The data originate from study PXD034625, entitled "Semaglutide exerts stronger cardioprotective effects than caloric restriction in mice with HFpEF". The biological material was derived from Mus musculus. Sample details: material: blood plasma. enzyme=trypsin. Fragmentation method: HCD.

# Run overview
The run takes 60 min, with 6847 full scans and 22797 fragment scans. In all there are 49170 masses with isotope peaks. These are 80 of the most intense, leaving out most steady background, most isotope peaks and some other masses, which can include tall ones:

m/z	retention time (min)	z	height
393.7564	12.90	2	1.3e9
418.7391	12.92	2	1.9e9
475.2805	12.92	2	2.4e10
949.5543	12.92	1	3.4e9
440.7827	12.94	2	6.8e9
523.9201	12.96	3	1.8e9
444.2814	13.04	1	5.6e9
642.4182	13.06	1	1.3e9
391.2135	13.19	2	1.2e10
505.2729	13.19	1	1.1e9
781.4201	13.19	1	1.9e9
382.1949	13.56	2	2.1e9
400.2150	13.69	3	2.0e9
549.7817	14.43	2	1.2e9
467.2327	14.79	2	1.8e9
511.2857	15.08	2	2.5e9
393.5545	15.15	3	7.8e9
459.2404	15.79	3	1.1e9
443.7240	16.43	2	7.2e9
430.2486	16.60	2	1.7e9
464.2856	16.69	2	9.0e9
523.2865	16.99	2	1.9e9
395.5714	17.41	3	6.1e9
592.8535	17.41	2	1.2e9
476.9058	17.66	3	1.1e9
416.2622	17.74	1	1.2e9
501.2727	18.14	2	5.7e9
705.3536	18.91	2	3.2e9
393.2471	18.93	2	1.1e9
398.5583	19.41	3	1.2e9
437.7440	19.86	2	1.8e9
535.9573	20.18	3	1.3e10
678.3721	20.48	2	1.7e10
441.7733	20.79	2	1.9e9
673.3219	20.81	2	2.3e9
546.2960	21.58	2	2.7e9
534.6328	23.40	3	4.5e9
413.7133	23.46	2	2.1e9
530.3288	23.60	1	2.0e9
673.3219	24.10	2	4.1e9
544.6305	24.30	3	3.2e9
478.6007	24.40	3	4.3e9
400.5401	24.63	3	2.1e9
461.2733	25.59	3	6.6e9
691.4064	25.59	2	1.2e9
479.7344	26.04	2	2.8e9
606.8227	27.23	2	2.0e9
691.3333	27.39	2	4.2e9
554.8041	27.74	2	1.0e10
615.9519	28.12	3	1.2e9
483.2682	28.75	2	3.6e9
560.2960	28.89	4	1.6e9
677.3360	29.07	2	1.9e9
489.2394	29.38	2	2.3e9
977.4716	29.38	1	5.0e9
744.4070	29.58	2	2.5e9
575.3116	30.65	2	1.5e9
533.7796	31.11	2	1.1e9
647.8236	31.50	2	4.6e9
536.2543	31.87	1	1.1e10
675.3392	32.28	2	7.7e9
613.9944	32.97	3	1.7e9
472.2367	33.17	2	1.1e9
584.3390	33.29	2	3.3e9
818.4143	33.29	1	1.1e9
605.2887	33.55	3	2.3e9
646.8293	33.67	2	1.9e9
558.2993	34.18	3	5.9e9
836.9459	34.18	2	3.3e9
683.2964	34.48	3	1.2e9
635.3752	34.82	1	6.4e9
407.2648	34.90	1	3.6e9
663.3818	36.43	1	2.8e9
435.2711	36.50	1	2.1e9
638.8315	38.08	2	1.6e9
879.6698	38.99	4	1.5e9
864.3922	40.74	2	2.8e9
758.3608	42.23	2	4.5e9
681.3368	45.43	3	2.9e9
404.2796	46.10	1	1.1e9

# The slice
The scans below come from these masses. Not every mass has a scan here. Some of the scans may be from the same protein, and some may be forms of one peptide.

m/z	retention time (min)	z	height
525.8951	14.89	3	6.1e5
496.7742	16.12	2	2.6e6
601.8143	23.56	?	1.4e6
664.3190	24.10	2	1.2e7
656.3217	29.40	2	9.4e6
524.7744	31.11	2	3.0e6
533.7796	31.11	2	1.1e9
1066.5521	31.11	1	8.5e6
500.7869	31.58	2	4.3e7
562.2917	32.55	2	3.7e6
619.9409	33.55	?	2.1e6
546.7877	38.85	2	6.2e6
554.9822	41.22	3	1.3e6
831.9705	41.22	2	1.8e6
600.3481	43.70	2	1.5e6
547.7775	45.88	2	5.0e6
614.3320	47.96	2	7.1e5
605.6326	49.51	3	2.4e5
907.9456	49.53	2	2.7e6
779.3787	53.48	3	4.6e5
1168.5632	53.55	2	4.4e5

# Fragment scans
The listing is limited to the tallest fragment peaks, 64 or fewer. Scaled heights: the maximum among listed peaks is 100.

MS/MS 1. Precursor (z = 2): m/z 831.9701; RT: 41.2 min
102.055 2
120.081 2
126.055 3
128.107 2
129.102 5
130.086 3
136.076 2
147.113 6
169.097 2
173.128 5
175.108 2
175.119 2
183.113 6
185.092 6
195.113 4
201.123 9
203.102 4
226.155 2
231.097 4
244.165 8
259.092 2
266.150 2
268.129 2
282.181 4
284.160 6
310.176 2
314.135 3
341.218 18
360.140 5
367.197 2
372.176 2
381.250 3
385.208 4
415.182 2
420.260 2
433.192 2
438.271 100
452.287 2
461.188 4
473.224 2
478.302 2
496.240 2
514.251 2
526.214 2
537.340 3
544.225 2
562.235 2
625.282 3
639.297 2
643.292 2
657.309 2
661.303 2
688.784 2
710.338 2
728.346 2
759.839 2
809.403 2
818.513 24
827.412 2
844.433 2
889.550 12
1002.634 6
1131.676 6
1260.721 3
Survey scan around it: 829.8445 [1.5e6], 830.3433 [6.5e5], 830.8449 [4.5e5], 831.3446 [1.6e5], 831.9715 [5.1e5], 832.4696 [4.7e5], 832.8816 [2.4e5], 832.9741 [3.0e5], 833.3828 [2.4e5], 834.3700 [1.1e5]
Peak annotations: 147.113 -> y(1) +K, 244.165 -> y(2) +P, 341.218 -> y(3) +P, 438.271 -> y(4) +P, 537.340 -> y(5) +V, 818.513 -> y(8) +PAL, 889.550 -> y(9) +A, 1002.634 -> y(10) +L, 1131.676 -> y(11) +E, 1260.721 -> y(12) +E, 201.123 -> b(2) +VT, 661.303 -> b(6), 129.102 -> y(1)-H2O, 130.086 -> y(1)-NH3, 226.155 -> y(2)-H2O, 420.260 -> y(4)-H2O, 183.113 -> b(2)-H2O, 284.160 -> b(3)-H2O, 385.208 -> b(4)-H2O, 514.251 -> b(5)-H2O, 643.292 -> b(6)-H2O, 827.412 -> b(8)-H2O, 173.128 -> a(2), 169.097 -> internal AP, 175.108 -> internal TT-CO, 185.092 -> internal TT-H2O, 195.113 -> internal PP, 203.102 -> internal TT, 231.097 -> internal TE, 259.092 -> internal EE, 282.181 -> internal LAP, 360.140 -> internal TEE, 372.176 -> internal EEL, 381.250 -> internal PALV, 433.192 -> internal TTTE, 461.188 -> internal TTEE, 473.224 -> internal TEEL, 478.302 -> internal PALVP, 102.055 -> Imm-E
Candidates, best first:
  VTTTEELAPALVPPPK | 0.99

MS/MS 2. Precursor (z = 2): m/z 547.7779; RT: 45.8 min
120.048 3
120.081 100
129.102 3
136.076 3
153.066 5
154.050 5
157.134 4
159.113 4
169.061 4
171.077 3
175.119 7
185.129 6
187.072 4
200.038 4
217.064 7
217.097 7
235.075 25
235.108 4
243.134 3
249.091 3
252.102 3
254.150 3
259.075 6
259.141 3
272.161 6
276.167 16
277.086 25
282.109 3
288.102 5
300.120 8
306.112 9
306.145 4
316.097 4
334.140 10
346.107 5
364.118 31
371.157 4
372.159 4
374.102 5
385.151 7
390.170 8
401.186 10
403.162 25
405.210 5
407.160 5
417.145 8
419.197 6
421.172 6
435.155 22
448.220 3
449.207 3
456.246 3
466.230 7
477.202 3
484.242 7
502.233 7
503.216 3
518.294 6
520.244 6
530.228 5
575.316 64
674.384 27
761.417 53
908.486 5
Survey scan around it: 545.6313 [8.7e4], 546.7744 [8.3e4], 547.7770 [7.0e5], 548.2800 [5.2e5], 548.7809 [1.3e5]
Peak annotations: 175.119 -> y(1) +R, 276.167 -> y(2) +T, 405.210 -> y(3) +E, 518.294 -> y(4) +L, 575.316 -> y(5) +G, 674.384 -> y(6) +V, 761.417 -> y(7) +S, 908.486 -> y(8) +F, 187.072 -> b(2) +(fo)-SA, 334.140 -> b(3) +F, 421.172 -> b(4) +S, 520.244 -> b(5) +V, 259.141 -> y(2)-NH3, 169.061 -> b(2)-H2O, 403.162 -> b(4)-H2O, 502.233 -> b(5)-H2O, 306.145 -> a(3), 217.097 -> internal FS-H2O, 235.108 -> internal FS, 243.134 -> internal LE, 120.081 -> Imm-F
Candidates, best first:
  (fo)-SAFSVGLETR | 0.80
  S(fo)AFSVGLETR | 0.10

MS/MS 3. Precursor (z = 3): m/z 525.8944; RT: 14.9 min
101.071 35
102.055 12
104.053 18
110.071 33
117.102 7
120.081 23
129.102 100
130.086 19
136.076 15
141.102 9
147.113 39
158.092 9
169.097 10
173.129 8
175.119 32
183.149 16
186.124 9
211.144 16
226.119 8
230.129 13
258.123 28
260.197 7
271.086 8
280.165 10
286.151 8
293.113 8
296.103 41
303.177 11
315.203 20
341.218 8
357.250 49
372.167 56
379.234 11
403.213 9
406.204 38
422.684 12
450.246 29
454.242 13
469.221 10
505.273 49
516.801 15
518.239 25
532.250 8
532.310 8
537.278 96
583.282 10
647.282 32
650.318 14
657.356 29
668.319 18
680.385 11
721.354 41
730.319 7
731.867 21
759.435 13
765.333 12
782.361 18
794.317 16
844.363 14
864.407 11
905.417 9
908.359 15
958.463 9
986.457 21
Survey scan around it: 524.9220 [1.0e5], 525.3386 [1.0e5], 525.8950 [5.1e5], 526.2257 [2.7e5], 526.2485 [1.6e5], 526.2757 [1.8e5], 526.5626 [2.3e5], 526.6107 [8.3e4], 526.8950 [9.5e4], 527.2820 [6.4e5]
Peak annotations: 175.119 -> y(1) +R, 303.177 -> y(2) +Q, 450.246 -> y(3) +F, 537.278 -> y(4) +S, 668.319 -> y(5) +M, 782.361 -> y(6) +N, 403.213 -> b(3) +RM(ox)V, 518.239 -> b(4) +D, 647.282 -> b(5) +E, 794.317 -> b(6) +M(ox), 908.359 -> b(7) +N, 158.092 -> y(1)-NH3, 286.151 -> y(2)-NH3, 765.333 -> y(6)-NH3, 454.242 -> b(4)-CH4SO, 583.282 -> b(5)-CH4SO, 730.319 -> b(6)-CH4SO, 844.363 -> b(7)-CH4SO, 101.071 -> Imm-Q, 102.055 -> Imm-E, 104.053 -> Imm-M, 120.081 -> Imm-F
Candidates, best first:
  RM(ox)VDEM(ox)NMSFQR | 0.99

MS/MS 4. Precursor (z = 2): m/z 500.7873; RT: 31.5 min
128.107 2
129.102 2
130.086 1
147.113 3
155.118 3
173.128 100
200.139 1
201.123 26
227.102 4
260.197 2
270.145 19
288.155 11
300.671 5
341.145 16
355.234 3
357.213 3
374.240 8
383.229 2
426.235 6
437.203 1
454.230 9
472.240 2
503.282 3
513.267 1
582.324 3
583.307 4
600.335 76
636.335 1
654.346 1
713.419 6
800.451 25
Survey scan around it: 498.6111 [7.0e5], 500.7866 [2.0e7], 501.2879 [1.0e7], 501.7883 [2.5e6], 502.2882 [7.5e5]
Peak annotations: 147.113 -> y(1) +K, 260.197 -> y(2) +L, 374.240 -> y(3) +N, 503.282 -> y(4) +E, 600.335 -> y(5) +P, 300.671 -> y(5)(2+), 713.419 -> y(6) +I, 357.213 -> y(6)(2+), 800.451 -> y(7) +S, 201.123 -> b(2) +SL, 288.155 -> b(3) +S, 129.102 -> y(1)-H2O, 130.086 -> y(1)-NH3, 582.324 -> y(5)-H2O, 583.307 -> y(5)-NH3, 270.145 -> b(3)-H2O, 383.229 -> b(4)-H2O, 173.128 -> a(2), 227.102 -> internal PE, 341.145 -> internal PEN, 454.230 -> internal IPEN
Candidates, best first:
  SLSIPENLK | 0.99

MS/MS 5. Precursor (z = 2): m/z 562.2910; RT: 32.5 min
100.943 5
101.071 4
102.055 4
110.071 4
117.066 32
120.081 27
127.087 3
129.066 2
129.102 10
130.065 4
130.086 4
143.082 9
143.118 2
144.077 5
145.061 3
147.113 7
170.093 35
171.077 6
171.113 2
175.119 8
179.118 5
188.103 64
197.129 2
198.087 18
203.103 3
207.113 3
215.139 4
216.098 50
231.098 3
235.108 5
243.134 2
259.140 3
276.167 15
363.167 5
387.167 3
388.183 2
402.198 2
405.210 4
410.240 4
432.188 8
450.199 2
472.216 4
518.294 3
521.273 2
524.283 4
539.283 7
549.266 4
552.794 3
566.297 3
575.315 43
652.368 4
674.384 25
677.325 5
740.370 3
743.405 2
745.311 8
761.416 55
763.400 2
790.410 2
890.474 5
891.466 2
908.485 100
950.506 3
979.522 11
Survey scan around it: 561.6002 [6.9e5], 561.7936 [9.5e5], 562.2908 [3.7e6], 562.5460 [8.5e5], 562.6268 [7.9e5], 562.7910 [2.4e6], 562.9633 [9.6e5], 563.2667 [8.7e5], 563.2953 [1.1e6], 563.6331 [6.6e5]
Peak annotations: 175.119 -> y(1) +R, 276.167 -> y(2) +T, 405.210 -> y(3) +E, 518.294 -> y(4) +L, 575.315 -> y(5) +G, 674.384 -> y(6) +V, 761.416 -> y(7) +S, 908.485 -> y(8) +F, 979.522 -> y(9) +A, 145.061 -> b(1) +(cam)-S, 216.098 -> b(2) +A, 363.167 -> b(3) +F, 450.199 -> b(4) +S, 549.266 -> b(5) +V, 259.140 -> y(2)-NH3, 388.183 -> y(3)-NH3, 743.405 -> y(7)-H2O, 890.474 -> y(8)-H2O, 891.466 -> y(8)-NH3, 198.087 -> b(2)-H2O, 432.188 -> b(4)-H2O, 117.066 -> a(1), 188.103 -> a(2), 521.273 -> a(5), 143.118 -> internal GL-CO, 171.113 -> internal GL, 203.103 -> internal ET-CO, 207.113 -> internal FS-CO, 215.139 -> internal LE-CO, 231.098 -> internal ET, 235.108 -> internal FS, 243.134 -> internal LE, 102.055 -> Imm-E, 120.081 -> Imm-F
Candidates, best first:
  (cam)-SAFSVGLETR | 0.80

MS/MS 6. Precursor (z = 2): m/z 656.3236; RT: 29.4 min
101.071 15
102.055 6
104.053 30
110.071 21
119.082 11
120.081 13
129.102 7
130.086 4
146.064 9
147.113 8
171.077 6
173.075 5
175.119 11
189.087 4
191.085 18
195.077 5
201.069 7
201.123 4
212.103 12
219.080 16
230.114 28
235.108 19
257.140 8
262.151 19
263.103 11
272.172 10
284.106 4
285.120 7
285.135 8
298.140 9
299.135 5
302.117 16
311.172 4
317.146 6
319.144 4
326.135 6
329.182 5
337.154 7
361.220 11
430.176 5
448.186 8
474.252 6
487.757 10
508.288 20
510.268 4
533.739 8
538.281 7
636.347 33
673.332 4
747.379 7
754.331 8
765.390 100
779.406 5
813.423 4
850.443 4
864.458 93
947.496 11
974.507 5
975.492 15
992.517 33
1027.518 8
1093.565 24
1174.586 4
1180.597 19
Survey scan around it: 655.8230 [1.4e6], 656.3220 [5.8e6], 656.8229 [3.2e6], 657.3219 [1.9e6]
Peak annotations: 175.119 -> y(1) +R, 262.151 -> y(2) +S, 361.220 -> y(3) +V, 508.288 -> y(4) +F, 636.347 -> y(5) +Q, 765.390 -> y(6) +E, 864.458 -> y(7) +V, 992.517 -> y(8) +Q, 1093.565 -> y(9) +T, 1180.597 -> y(10) +S, 219.080 -> b(2) +MS, 448.186 -> b(4) +TQ, 747.379 -> y(6)-H2O, 974.507 -> y(8)-H2O, 975.492 -> y(8)-NH3, 487.757 -> y(8)-H2O(2+), 538.281 -> y(9)-H2O(2+), 201.069 -> b(2)-H2O, 302.117 -> b(3)-H2O, 430.176 -> b(4)-H2O, 191.085 -> a(2), 171.077 -> internal ST-H2O, 189.087 -> internal ST, 212.103 -> internal TQ-H2O, 230.114 -> internal TQ, 299.135 -> internal STQ-H2O, 311.172 -> internal TQV-H2O, 317.146 -> internal STQ, 329.182 -> internal TQV, 101.071 -> Imm-Q, 102.055 -> Imm-E, 104.053 -> Imm-M, 120.081 -> Imm-F
Candidates, best first:
  MSTQVEQFVSR | 0.99

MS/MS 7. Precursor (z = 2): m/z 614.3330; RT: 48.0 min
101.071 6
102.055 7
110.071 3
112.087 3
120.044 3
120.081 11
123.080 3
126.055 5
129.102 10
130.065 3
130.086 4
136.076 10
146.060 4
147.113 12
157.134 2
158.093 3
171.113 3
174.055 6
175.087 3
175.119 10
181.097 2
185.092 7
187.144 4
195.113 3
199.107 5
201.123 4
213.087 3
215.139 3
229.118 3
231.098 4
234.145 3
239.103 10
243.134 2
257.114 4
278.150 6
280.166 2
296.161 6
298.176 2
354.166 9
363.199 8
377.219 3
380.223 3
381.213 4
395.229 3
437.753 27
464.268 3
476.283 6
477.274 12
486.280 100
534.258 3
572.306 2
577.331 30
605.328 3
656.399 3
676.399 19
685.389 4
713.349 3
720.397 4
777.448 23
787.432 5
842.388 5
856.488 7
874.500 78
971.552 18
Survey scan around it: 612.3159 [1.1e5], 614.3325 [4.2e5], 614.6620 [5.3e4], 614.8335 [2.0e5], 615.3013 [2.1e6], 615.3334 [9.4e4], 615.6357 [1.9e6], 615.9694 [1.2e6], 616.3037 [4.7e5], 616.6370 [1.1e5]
Peak annotations: 175.119 -> y(1) +R, 363.199 -> y(3) +TS, 476.283 -> y(4) +I, 577.331 -> y(5) +T, 676.399 -> y(6) +V, 777.448 -> y(7) +T, 874.500 -> y(8) +P, 437.753 -> y(8)(2+), 971.552 -> y(9) +P, 486.280 -> y(9)(2+), 257.114 -> b(2) +(fo)-ID, 354.166 -> b(3) +P, 158.093 -> y(1)-NH3, 280.166 -> y(5)-H2O(2+), 380.223 -> y(7)-H2O(2+), 856.488 -> y(8)-H2O, 477.274 -> y(9)-H2O(2+), 239.103 -> b(2)-H2O, 534.258 -> b(5)-H2O, 229.118 -> a(2), 605.328 -> parent-H2O(2+), 171.113 -> internal PT-CO, 181.097 -> internal PT-H2O, 185.092 -> internal DP-CO, 187.144 -> internal TI-CO, 195.113 -> internal PP, 199.107 -> internal PT, 201.123 -> internal TV, 213.087 -> internal DP, 215.139 -> internal TI, 278.150 -> internal PPT-H2O, 296.161 -> internal PPT, 298.176 -> internal PTV, 395.229 -> internal PPTV, 112.087 -> Imm-R-NH3
Candidates, best first:
  (fo)-IDPPTVTITSR | 0.85

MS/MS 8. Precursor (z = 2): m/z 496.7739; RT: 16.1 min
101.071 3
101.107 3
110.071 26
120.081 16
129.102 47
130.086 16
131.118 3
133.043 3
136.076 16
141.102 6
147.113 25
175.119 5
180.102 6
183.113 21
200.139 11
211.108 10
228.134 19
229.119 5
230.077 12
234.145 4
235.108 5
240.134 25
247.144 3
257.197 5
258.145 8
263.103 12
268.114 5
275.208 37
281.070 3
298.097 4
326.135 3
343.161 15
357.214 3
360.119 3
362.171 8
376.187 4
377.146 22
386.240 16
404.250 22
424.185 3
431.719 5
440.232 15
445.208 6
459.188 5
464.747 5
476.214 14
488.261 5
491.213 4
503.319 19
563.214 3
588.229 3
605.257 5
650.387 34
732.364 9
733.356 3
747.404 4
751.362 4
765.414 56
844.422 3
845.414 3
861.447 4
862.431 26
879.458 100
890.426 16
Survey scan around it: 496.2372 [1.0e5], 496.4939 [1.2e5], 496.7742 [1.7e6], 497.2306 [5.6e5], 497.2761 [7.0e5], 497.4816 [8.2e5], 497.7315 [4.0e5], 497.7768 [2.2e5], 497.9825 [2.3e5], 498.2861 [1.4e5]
Peak annotations: 503.319 -> y(5), 650.387 -> y(6) +F, 765.414 -> y(7) +D, 879.458 -> y(8) +N, 440.232 -> y(8)(2+), 228.134 -> b(2) +LN, 343.161 -> b(3) +D, 733.356 -> b(7), 861.447 -> b(8) +K, 747.404 -> y(7)-H2O, 862.431 -> y(8)-NH3, 431.719 -> y(8)-NH3(2+), 211.108 -> b(2)-NH3, 326.135 -> b(3)-NH3, 844.422 -> b(8)-NH3, 200.139 -> a(2), 488.261 -> parent-NH3(2+), 230.077 -> internal ND, 235.108 -> internal FS, 263.103 -> internal DF, 377.146 -> internal NDF, 101.107 -> Imm-K, 120.081 -> Imm-F
Candidates, best first:
  LNDFSGVKI | 0.99

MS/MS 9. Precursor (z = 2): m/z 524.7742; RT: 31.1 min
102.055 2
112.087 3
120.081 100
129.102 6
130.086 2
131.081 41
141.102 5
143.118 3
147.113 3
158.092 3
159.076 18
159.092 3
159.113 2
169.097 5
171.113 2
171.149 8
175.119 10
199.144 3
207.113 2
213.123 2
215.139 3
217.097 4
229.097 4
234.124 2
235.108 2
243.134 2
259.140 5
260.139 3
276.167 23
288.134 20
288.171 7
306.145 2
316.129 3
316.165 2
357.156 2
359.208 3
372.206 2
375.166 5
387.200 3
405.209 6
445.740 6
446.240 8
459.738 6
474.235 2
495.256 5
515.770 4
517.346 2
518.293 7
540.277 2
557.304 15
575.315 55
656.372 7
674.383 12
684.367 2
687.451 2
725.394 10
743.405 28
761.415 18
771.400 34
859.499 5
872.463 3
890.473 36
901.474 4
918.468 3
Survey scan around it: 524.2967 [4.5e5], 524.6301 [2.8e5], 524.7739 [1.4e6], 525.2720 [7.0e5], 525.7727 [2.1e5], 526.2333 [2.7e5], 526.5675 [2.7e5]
Peak annotations: 175.119 -> y(1) +R, 276.167 -> y(2) +T, 405.209 -> y(3) +E, 518.293 -> y(4) +L, 575.315 -> y(5) +G, 674.383 -> y(6) +V, 743.405 -> y(7) +S(-h2o), 372.206 -> y(7)(2+), 890.473 -> y(8) +F, 445.740 -> y(8)(2+), 159.076 -> b(2) +SA, 306.145 -> b(3) +F, 375.166 -> b(4) +S(-h2o), 474.235 -> b(5) +V, 158.092 -> y(1)-NH3, 259.140 -> y(2)-NH3, 387.200 -> y(3)-H2O, 557.304 -> y(5)-H2O, 656.372 -> y(6)-H2O, 725.394 -> y(7)-H2O, 872.463 -> y(8)-H2O, 288.134 -> b(3)-H2O, 357.156 -> b(4)-H2O, 131.081 -> a(2), 446.240 -> a(5), 515.770 -> parent-H2O(2+), 141.102 -> internal S(-h2o)V-CO, 143.118 -> internal GL-CO, 169.097 -> internal S(-h2o)V, 171.113 -> internal GL, 215.139 -> internal LE-CO, 217.097 -> internal FS(-h2o), 243.134 -> internal LE, 316.165 -> internal FS(-h2o)V, 102.055 -> Imm-E, 112.087 -> Imm-R-NH3, 120.081 -> Imm-F
Candidates, best first:
  SAFS(-h2o)VGLETR | 0.90

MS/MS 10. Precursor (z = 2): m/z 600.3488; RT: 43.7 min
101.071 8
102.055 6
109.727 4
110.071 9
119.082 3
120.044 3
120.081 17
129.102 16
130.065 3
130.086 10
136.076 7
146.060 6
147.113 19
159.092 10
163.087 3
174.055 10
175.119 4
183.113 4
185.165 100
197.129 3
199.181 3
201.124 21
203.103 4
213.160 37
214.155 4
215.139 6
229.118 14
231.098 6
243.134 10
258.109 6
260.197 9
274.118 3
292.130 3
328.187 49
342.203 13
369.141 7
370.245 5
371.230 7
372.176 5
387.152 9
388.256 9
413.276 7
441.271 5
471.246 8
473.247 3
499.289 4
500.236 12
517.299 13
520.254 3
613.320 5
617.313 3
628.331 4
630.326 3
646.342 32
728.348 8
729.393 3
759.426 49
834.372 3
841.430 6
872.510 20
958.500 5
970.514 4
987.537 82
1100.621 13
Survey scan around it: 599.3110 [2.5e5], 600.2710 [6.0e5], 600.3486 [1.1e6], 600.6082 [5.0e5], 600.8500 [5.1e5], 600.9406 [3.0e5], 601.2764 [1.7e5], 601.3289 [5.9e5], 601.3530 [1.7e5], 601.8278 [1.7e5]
Peak annotations: 147.113 -> y(1) +K, 260.197 -> y(2) +I, 388.256 -> y(3) +Q, 517.299 -> y(4) +E, 646.342 -> y(5) +E, 759.426 -> y(6) +I, 872.510 -> y(7) +I, 987.537 -> y(8) +D, 1100.621 -> y(9) +L, 213.160 -> b(2) +VL, 328.187 -> b(3) +D, 441.271 -> b(4) +I, 129.102 -> y(1)-H2O, 130.086 -> y(1)-NH3, 370.245 -> y(3)-H2O, 371.230 -> y(3)-NH3, 499.289 -> y(4)-H2O, 628.331 -> y(5)-H2O, 970.514 -> y(8)-NH3, 185.165 -> a(2), 413.276 -> a(4), 201.124 -> internal LD-CO, 215.139 -> internal IE-CO, 229.118 -> internal LD, 243.134 -> internal IE, 258.109 -> internal EQ, 342.203 -> internal LDI, 369.141 -> internal EEQ-H2O, 372.176 -> internal IEE, 387.152 -> internal EEQ, 471.246 -> internal DIIE, 500.236 -> internal IEEQ, 101.071 -> Imm-Q, 102.055 -> Imm-E
Candidates, best first:
  VLDIIEEQIK | 0.99

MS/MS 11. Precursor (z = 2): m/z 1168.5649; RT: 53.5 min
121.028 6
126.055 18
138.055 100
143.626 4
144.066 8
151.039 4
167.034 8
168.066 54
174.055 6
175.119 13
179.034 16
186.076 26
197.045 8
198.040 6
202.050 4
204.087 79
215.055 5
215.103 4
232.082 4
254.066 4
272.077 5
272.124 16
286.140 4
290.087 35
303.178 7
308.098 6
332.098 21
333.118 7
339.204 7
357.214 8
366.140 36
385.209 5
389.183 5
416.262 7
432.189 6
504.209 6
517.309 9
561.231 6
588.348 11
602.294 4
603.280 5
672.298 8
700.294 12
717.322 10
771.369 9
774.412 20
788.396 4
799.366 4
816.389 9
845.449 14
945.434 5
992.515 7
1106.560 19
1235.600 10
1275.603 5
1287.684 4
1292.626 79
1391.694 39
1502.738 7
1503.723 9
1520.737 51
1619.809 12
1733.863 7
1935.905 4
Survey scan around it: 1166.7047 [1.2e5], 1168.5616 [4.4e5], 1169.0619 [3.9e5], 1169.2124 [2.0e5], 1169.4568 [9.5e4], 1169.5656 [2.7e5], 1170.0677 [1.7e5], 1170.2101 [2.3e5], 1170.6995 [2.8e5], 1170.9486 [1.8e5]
Peak annotations: 175.119 -> y(1) +R, 303.178 -> y(2) +Q, 416.262 -> y(3) +L, 517.309 -> y(4) +T, 588.348 -> y(5) +A, 774.412 -> y(7) +GE, 845.449 -> y(8) +A, 992.515 -> y(9) +F, 1106.560 -> y(10) +N, 1235.600 -> y(11) +E, 1292.626 -> y(12) +G, 1391.694 -> y(13) +V, 1520.737 -> y(14) +E, 1619.809 -> y(15) +V, 1733.863 -> y(16) +N, 215.103 -> b(2) +VD, 272.124 -> b(3) +G, 385.209 -> b(4) +I, 603.280 -> b(5) +W(diox), 717.322 -> b(6) +N, 816.389 -> b(7) +V, 945.434 -> b(8) +E, 1275.603 -> y(12)-NH3, 1502.738 -> y(14)-H2O, 1503.723 -> y(14)-NH3, 700.294 -> b(6)-NH3, 799.366 -> b(7)-NH3, 357.214 -> a(4), 788.396 -> a(7), 286.140 -> internal DGI, 333.118 -> internal W(diox)N, 389.183 -> internal GIW(diox), 432.189 -> internal W(diox)NV, 504.209 -> internal DGIW(diox), 561.231 -> internal W(diox)NVE
Candidates, best first:
  VDGIW(diox)NVEVGENFAGEATLQR | 0.90

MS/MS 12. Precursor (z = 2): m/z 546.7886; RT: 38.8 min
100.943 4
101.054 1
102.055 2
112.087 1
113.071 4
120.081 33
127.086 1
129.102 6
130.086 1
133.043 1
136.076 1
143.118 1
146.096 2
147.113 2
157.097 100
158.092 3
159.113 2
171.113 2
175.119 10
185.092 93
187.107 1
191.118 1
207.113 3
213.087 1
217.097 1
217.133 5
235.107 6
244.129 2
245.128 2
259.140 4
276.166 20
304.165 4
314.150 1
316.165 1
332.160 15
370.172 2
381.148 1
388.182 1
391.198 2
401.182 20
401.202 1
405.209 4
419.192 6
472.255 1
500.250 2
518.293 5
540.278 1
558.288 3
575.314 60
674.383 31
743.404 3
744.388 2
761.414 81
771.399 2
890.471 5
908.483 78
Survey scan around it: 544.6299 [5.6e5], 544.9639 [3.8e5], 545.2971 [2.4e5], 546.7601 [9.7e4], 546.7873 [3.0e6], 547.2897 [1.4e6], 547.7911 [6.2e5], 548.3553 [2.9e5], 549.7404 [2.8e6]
Compared with scan 9, the neutral mass is about 44.03 Da heavier. Shared peaks include that scan's y(1), y(2), y(3), y(4), y(5) and y(6). Shifted by that mass: that scan's b(4) to 419.192.
Peak annotations: 175.119 -> y(1) +R, 276.166 -> y(2) +T, 405.209 -> y(3) +E, 518.293 -> y(4) +L, 575.314 -> y(5) +G, 674.383 -> y(6) +V, 761.414 -> y(7) +S, 908.483 -> y(8) +F, 185.092 -> b(2) +(+26)-SA, 332.160 -> b(3) +F, 419.192 -> b(4) +S, 158.092 -> y(1)-NH3, 259.140 -> y(2)-NH3, 388.182 -> y(3)-NH3, 558.288 -> y(5)-NH3, 743.404 -> y(7)-H2O, 744.388 -> y(7)-NH3, 890.471 -> y(8)-H2O, 314.150 -> b(3)-H2O, 401.182 -> b(4)-H2O, 500.250 -> b(5)-H2O, 157.097 -> a(2), 304.165 -> a(3), 391.198 -> a(4), 143.118 -> internal GL-CO, 159.113 -> internal SV-CO, 171.113 -> internal GL, 187.107 -> internal SV, 207.113 -> internal FS-CO, 217.097 -> internal FS-H2O, 235.107 -> internal FS, 244.129 -> internal SVG, 401.202 -> internal GLET, 102.055 -> Imm-E, 112.087 -> Imm-R-NH3, 120.081 -> Imm-F
Candidates, best first:
  (+26)-SAFSVGLETR | 0.80

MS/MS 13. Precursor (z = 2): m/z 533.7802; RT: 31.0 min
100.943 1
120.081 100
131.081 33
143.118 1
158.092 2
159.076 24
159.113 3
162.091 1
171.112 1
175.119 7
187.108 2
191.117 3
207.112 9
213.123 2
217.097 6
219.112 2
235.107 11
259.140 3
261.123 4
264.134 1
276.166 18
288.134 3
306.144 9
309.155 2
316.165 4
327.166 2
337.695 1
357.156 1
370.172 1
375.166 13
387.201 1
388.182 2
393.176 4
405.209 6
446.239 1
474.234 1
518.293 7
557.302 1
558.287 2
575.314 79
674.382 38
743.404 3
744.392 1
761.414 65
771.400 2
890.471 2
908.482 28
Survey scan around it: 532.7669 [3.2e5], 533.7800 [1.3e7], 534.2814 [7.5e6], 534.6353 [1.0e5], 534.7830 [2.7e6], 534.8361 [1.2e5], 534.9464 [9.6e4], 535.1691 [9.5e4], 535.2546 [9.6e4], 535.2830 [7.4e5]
Against scan 9, the neutral mass is about 18.01 Da heavier. Shared peaks include that scan's b(2), b(3), y(1), y(2), y(3), y(4), y(5) and y(6). Shifted by that mass: that scan's b(4) to 393.176, y(7) to 761.414, y(8) to 908.482.
Peak annotations: 175.119 -> y(1) +R, 276.166 -> y(2) +T, 405.209 -> y(3) +E, 518.293 -> y(4) +L, 575.314 -> y(5) +G, 674.382 -> y(6) +V, 337.695 -> y(6)(2+), 761.414 -> y(7) +S, 908.482 -> y(8) +F, 159.076 -> b(2) +SA, 306.144 -> b(3) +F, 393.176 -> b(4) +S, 158.092 -> y(1)-NH3, 259.140 -> y(2)-NH3, 387.201 -> y(3)-H2O, 388.182 -> y(3)-NH3, 557.302 -> y(5)-H2O, 558.287 -> y(5)-NH3, 743.404 -> y(7)-H2O, 744.392 -> y(7)-NH3, 890.471 -> y(8)-H2O, 288.134 -> b(3)-H2O, 375.166 -> b(4)-H2O, 474.234 -> b(5)-H2O, 131.081 -> a(2), 143.118 -> internal GL-CO, 159.113 -> internal SV-CO, 171.112 -> internal GL, 187.108 -> internal SV, 191.117 -> internal AF-CO, 207.112 -> internal FS-CO, 217.097 -> internal FS-H2O, 219.112 -> internal AF, 235.107 -> internal FS, 120.081 -> Imm-F
Candidates, best first:
  SAFSVGLETR | 0.99

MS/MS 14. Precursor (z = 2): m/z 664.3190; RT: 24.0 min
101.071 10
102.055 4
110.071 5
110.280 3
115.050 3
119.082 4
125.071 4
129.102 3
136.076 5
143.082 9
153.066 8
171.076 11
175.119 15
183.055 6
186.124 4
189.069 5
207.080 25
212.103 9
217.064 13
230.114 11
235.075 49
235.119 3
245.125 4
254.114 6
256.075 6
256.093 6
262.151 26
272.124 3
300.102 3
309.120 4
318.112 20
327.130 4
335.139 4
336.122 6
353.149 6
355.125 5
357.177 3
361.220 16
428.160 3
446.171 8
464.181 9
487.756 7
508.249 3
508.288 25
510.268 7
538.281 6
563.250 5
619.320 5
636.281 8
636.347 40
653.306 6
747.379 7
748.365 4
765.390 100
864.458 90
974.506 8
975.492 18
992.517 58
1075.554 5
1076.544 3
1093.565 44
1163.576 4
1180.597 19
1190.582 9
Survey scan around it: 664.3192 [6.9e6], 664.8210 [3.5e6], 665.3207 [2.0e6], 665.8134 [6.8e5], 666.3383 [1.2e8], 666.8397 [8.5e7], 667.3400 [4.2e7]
Against scan 6, the neutral mass is about 15.99 Da heavier. The peaks in common include that scan's y(3), y(4), y(5), y(6), y(7), y(8), y(9) and y(10). Moved by the same mass: scan 6's b(2) to 235.075, b(4) to 464.181.
Peak annotations: 175.119 -> y(1) +R, 262.151 -> y(2) +S, 361.220 -> y(3) +V, 508.288 -> y(4) +F, 636.347 -> y(5) +Q, 765.390 -> y(6) +E, 864.458 -> y(7) +V, 992.517 -> y(8) +Q, 1093.565 -> y(9) +T, 1180.597 -> y(10) +S, 235.075 -> b(2) +M(ox)S, 336.122 -> b(3) +T, 464.181 -> b(4) +Q, 563.250 -> b(5) +V, 245.125 -> y(2)-NH3, 619.320 -> y(5)-NH3, 747.379 -> y(6)-H2O, 748.365 -> y(6)-NH3, 974.506 -> y(8)-H2O, 975.492 -> y(8)-NH3, 487.756 -> y(8)-H2O(2+), 1075.554 -> y(9)-H2O, 1076.544 -> y(9)-NH3, 538.281 -> y(9)-H2O(2+), 1163.576 -> y(10)-NH3, 171.076 -> b(2)-CH4SO, 217.064 -> b(2)-H2O, 272.124 -> b(3)-CH4SO, 318.112 -> b(3)-H2O, 446.171 -> b(4)-H2O, 207.080 -> a(2), 212.103 -> internal TQ-H2O, 230.114 -> internal TQ, 357.177 -> internal QVE, 101.071 -> Imm-Q, 102.055 -> Imm-E
Candidates, best first:
  M(ox)STQVEQFVSR | 0.99

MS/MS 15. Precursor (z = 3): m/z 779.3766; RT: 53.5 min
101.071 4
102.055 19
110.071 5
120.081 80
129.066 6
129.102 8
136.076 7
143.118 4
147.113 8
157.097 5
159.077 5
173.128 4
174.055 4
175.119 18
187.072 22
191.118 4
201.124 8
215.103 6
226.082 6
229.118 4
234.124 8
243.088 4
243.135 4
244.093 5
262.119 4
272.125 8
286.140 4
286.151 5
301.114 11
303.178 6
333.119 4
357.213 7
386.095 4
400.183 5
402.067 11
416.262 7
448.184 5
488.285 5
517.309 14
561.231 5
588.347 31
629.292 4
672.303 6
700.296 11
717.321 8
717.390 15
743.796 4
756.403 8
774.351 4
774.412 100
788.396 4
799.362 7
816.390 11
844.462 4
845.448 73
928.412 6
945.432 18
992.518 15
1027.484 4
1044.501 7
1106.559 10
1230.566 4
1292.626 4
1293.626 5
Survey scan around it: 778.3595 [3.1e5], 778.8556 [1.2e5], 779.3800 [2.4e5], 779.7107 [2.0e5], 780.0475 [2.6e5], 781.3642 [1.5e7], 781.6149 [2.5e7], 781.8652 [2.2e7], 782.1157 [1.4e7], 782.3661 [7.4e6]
The same neutral mass as scan 11, at another charge and at about the same time. The peaks in common include scan 11's y(3), y(4), y(5), y(7), y(8), y(9), y(10) and y(12).
Peak annotations: 175.119 -> y(1) +R, 303.178 -> y(2) +Q, 416.262 -> y(3) +L, 517.309 -> y(4) +T, 588.347 -> y(5) +A, 717.390 -> y(6) +E, 774.412 -> y(7) +G, 845.448 -> y(8) +A, 992.518 -> y(9) +F, 1106.559 -> y(10) +N, 1292.626 -> y(12) +GE, 215.103 -> b(2) +VD, 272.125 -> b(3) +G, 717.321 -> b(6) +IW(diox)N, 816.390 -> b(7) +V, 945.432 -> b(8) +E, 1044.501 -> b(9) +V, 1230.566 -> b(11) +GE, 286.151 -> y(2)-NH3, 756.403 -> y(7)-H2O, 700.296 -> b(6)-NH3, 799.362 -> b(7)-NH3, 928.412 -> b(8)-NH3, 1027.484 -> b(9)-NH3, 788.396 -> a(7), 129.066 -> internal AG, 129.102 -> internal VG-CO, 157.097 -> internal VG, 159.077 -> internal GE-CO, 187.072 -> internal GE, 201.124 -> internal VE-CO, 226.082 -> internal EN-H2O, 229.118 -> internal VE, 234.124 -> internal NF-CO, 244.093 -> internal EN, 262.119 -> internal NF, 286.140 -> internal DGI, 301.114 -> internal GEN, 333.119 -> internal W(diox)N, 400.183 -> internal VGEN, 448.184 -> internal GENF, 561.231 -> internal W(diox)NVE, 101.071 -> Imm-Q, 102.055 -> Imm-E, 120.081 -> Imm-F, 1293.626 -> y(12) iso1
Candidates, best first:
  VDGIW(diox)NVEVGENFAGEATLQR | 0.85

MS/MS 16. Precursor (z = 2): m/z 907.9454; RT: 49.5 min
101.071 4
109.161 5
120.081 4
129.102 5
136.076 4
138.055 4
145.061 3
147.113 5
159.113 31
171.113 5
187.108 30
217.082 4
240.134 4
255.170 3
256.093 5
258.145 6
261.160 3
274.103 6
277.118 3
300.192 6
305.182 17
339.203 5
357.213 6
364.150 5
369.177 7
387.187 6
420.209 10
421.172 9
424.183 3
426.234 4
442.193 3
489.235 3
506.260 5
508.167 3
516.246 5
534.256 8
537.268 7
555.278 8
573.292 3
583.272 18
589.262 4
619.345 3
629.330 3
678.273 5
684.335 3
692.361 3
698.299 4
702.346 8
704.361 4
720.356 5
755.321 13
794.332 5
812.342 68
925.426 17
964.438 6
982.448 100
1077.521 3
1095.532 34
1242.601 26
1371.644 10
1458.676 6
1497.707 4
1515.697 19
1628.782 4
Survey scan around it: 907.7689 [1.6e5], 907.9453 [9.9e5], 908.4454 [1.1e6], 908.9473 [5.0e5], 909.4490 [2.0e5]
Peak annotations: 147.113 -> y(1) +K, 305.182 -> y(3) +GT, 420.209 -> y(4) +D, 583.272 -> y(5) +Y, 698.299 -> y(6) +D, 755.321 -> y(7) +G, 812.342 -> y(8) +G, 925.426 -> y(9) +I, 982.448 -> y(10) +G, 1095.532 -> y(11) +I, 1242.601 -> y(12) +F, 1371.644 -> y(13) +E, 1458.676 -> y(14) +S, 1515.697 -> y(15) +G, 1628.782 -> y(16) +I, 187.108 -> b(2) +SV, 300.192 -> b(3) +I, 357.213 -> b(4) +G, 573.292 -> b(6) +SE, 720.356 -> b(7) +F, 129.102 -> y(1)-H2O, 794.332 -> y(8)-H2O, 964.438 -> y(10)-H2O, 1077.521 -> y(11)-H2O, 339.203 -> b(4)-H2O, 426.234 -> b(5)-H2O, 555.278 -> b(6)-H2O, 702.346 -> b(7)-H2O, 159.113 -> a(2), 692.361 -> a(7), 145.061 -> internal GS, 171.113 -> internal IG, 217.082 -> internal SE, 240.134 -> internal IGS-H2O, 256.093 -> internal GSE-H2O, 258.145 -> internal IGS, 261.160 -> internal FI, 274.103 -> internal GSE, 277.118 -> internal EF, 364.150 -> internal SEF, 387.187 -> internal IGSE, 421.172 -> internal GSEF, 120.081 -> Imm-F, 136.076 -> Imm-Y
Candidates, best first:
  SVIGSEFIGIGGDYDGTK | 0.99

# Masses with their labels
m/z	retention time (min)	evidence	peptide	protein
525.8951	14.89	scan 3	RM(ox)VDEM(ox)NMSFQR	Apob
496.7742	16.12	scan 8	LNDFSGVKI	Apob
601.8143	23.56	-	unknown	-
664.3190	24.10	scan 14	M(ox)STQVEQFVSR	Apob
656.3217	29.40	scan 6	MSTQVEQFVSR	Apob
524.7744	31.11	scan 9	SAFS(-h2o)VGLETR	Adipoq
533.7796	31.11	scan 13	SAFSVGLETR	Adipoq
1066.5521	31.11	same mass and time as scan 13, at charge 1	SAFSVGLETR	Adipoq
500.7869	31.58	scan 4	SLSIPENLK	Apob
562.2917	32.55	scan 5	(cam)-SAFSVGLETR (uncertain)	Adipoq, if the peptide is right
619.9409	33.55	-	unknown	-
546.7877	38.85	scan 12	(+26)-SAFSVGLETR (uncertain)	Adipoq, if the peptide is right
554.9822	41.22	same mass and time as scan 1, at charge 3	VTTTEELAPALVPPPK	Adipoq
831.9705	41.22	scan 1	VTTTEELAPALVPPPK	Adipoq
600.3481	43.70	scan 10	VLDIIEEQIK	Apob
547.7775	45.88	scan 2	(fo)-SAFSVGLETR (site uncertain)	Adipoq
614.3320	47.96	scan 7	(fo)-IDPPTVTITSR	Azgp1
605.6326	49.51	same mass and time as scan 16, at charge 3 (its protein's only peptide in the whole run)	SVIGSEFIGIGGDYDGTK	Dpep2 (rests on one peptide)
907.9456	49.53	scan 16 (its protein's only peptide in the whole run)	SVIGSEFIGIGGDYDGTK	Dpep2 (rests on one peptide)
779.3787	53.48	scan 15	VDGIW(diox)NVEVGENFAGEATLQR	Apob
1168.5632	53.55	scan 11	VDGIW(diox)NVEVGENFAGEATLQR	Apob

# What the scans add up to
- Scans 1, 2, 9 and 13: 2 peptides of Adiponectin (Adipoq, Q60994). These scans cover residues 21-36 and 116-125 of its 247 residues. Scans 5 and 12 may belong here too.
- Scans 3, 4, 6, 8, 10, 11, 14 and 15: 6 peptides of Apolipoprotein B-100 (Apob, E9Q414). These scans cover residues 3533-3553, 3727-3735, 4075-4086, 4104-4112, 4250-4259 and 4376-4386 of its 4505 residues.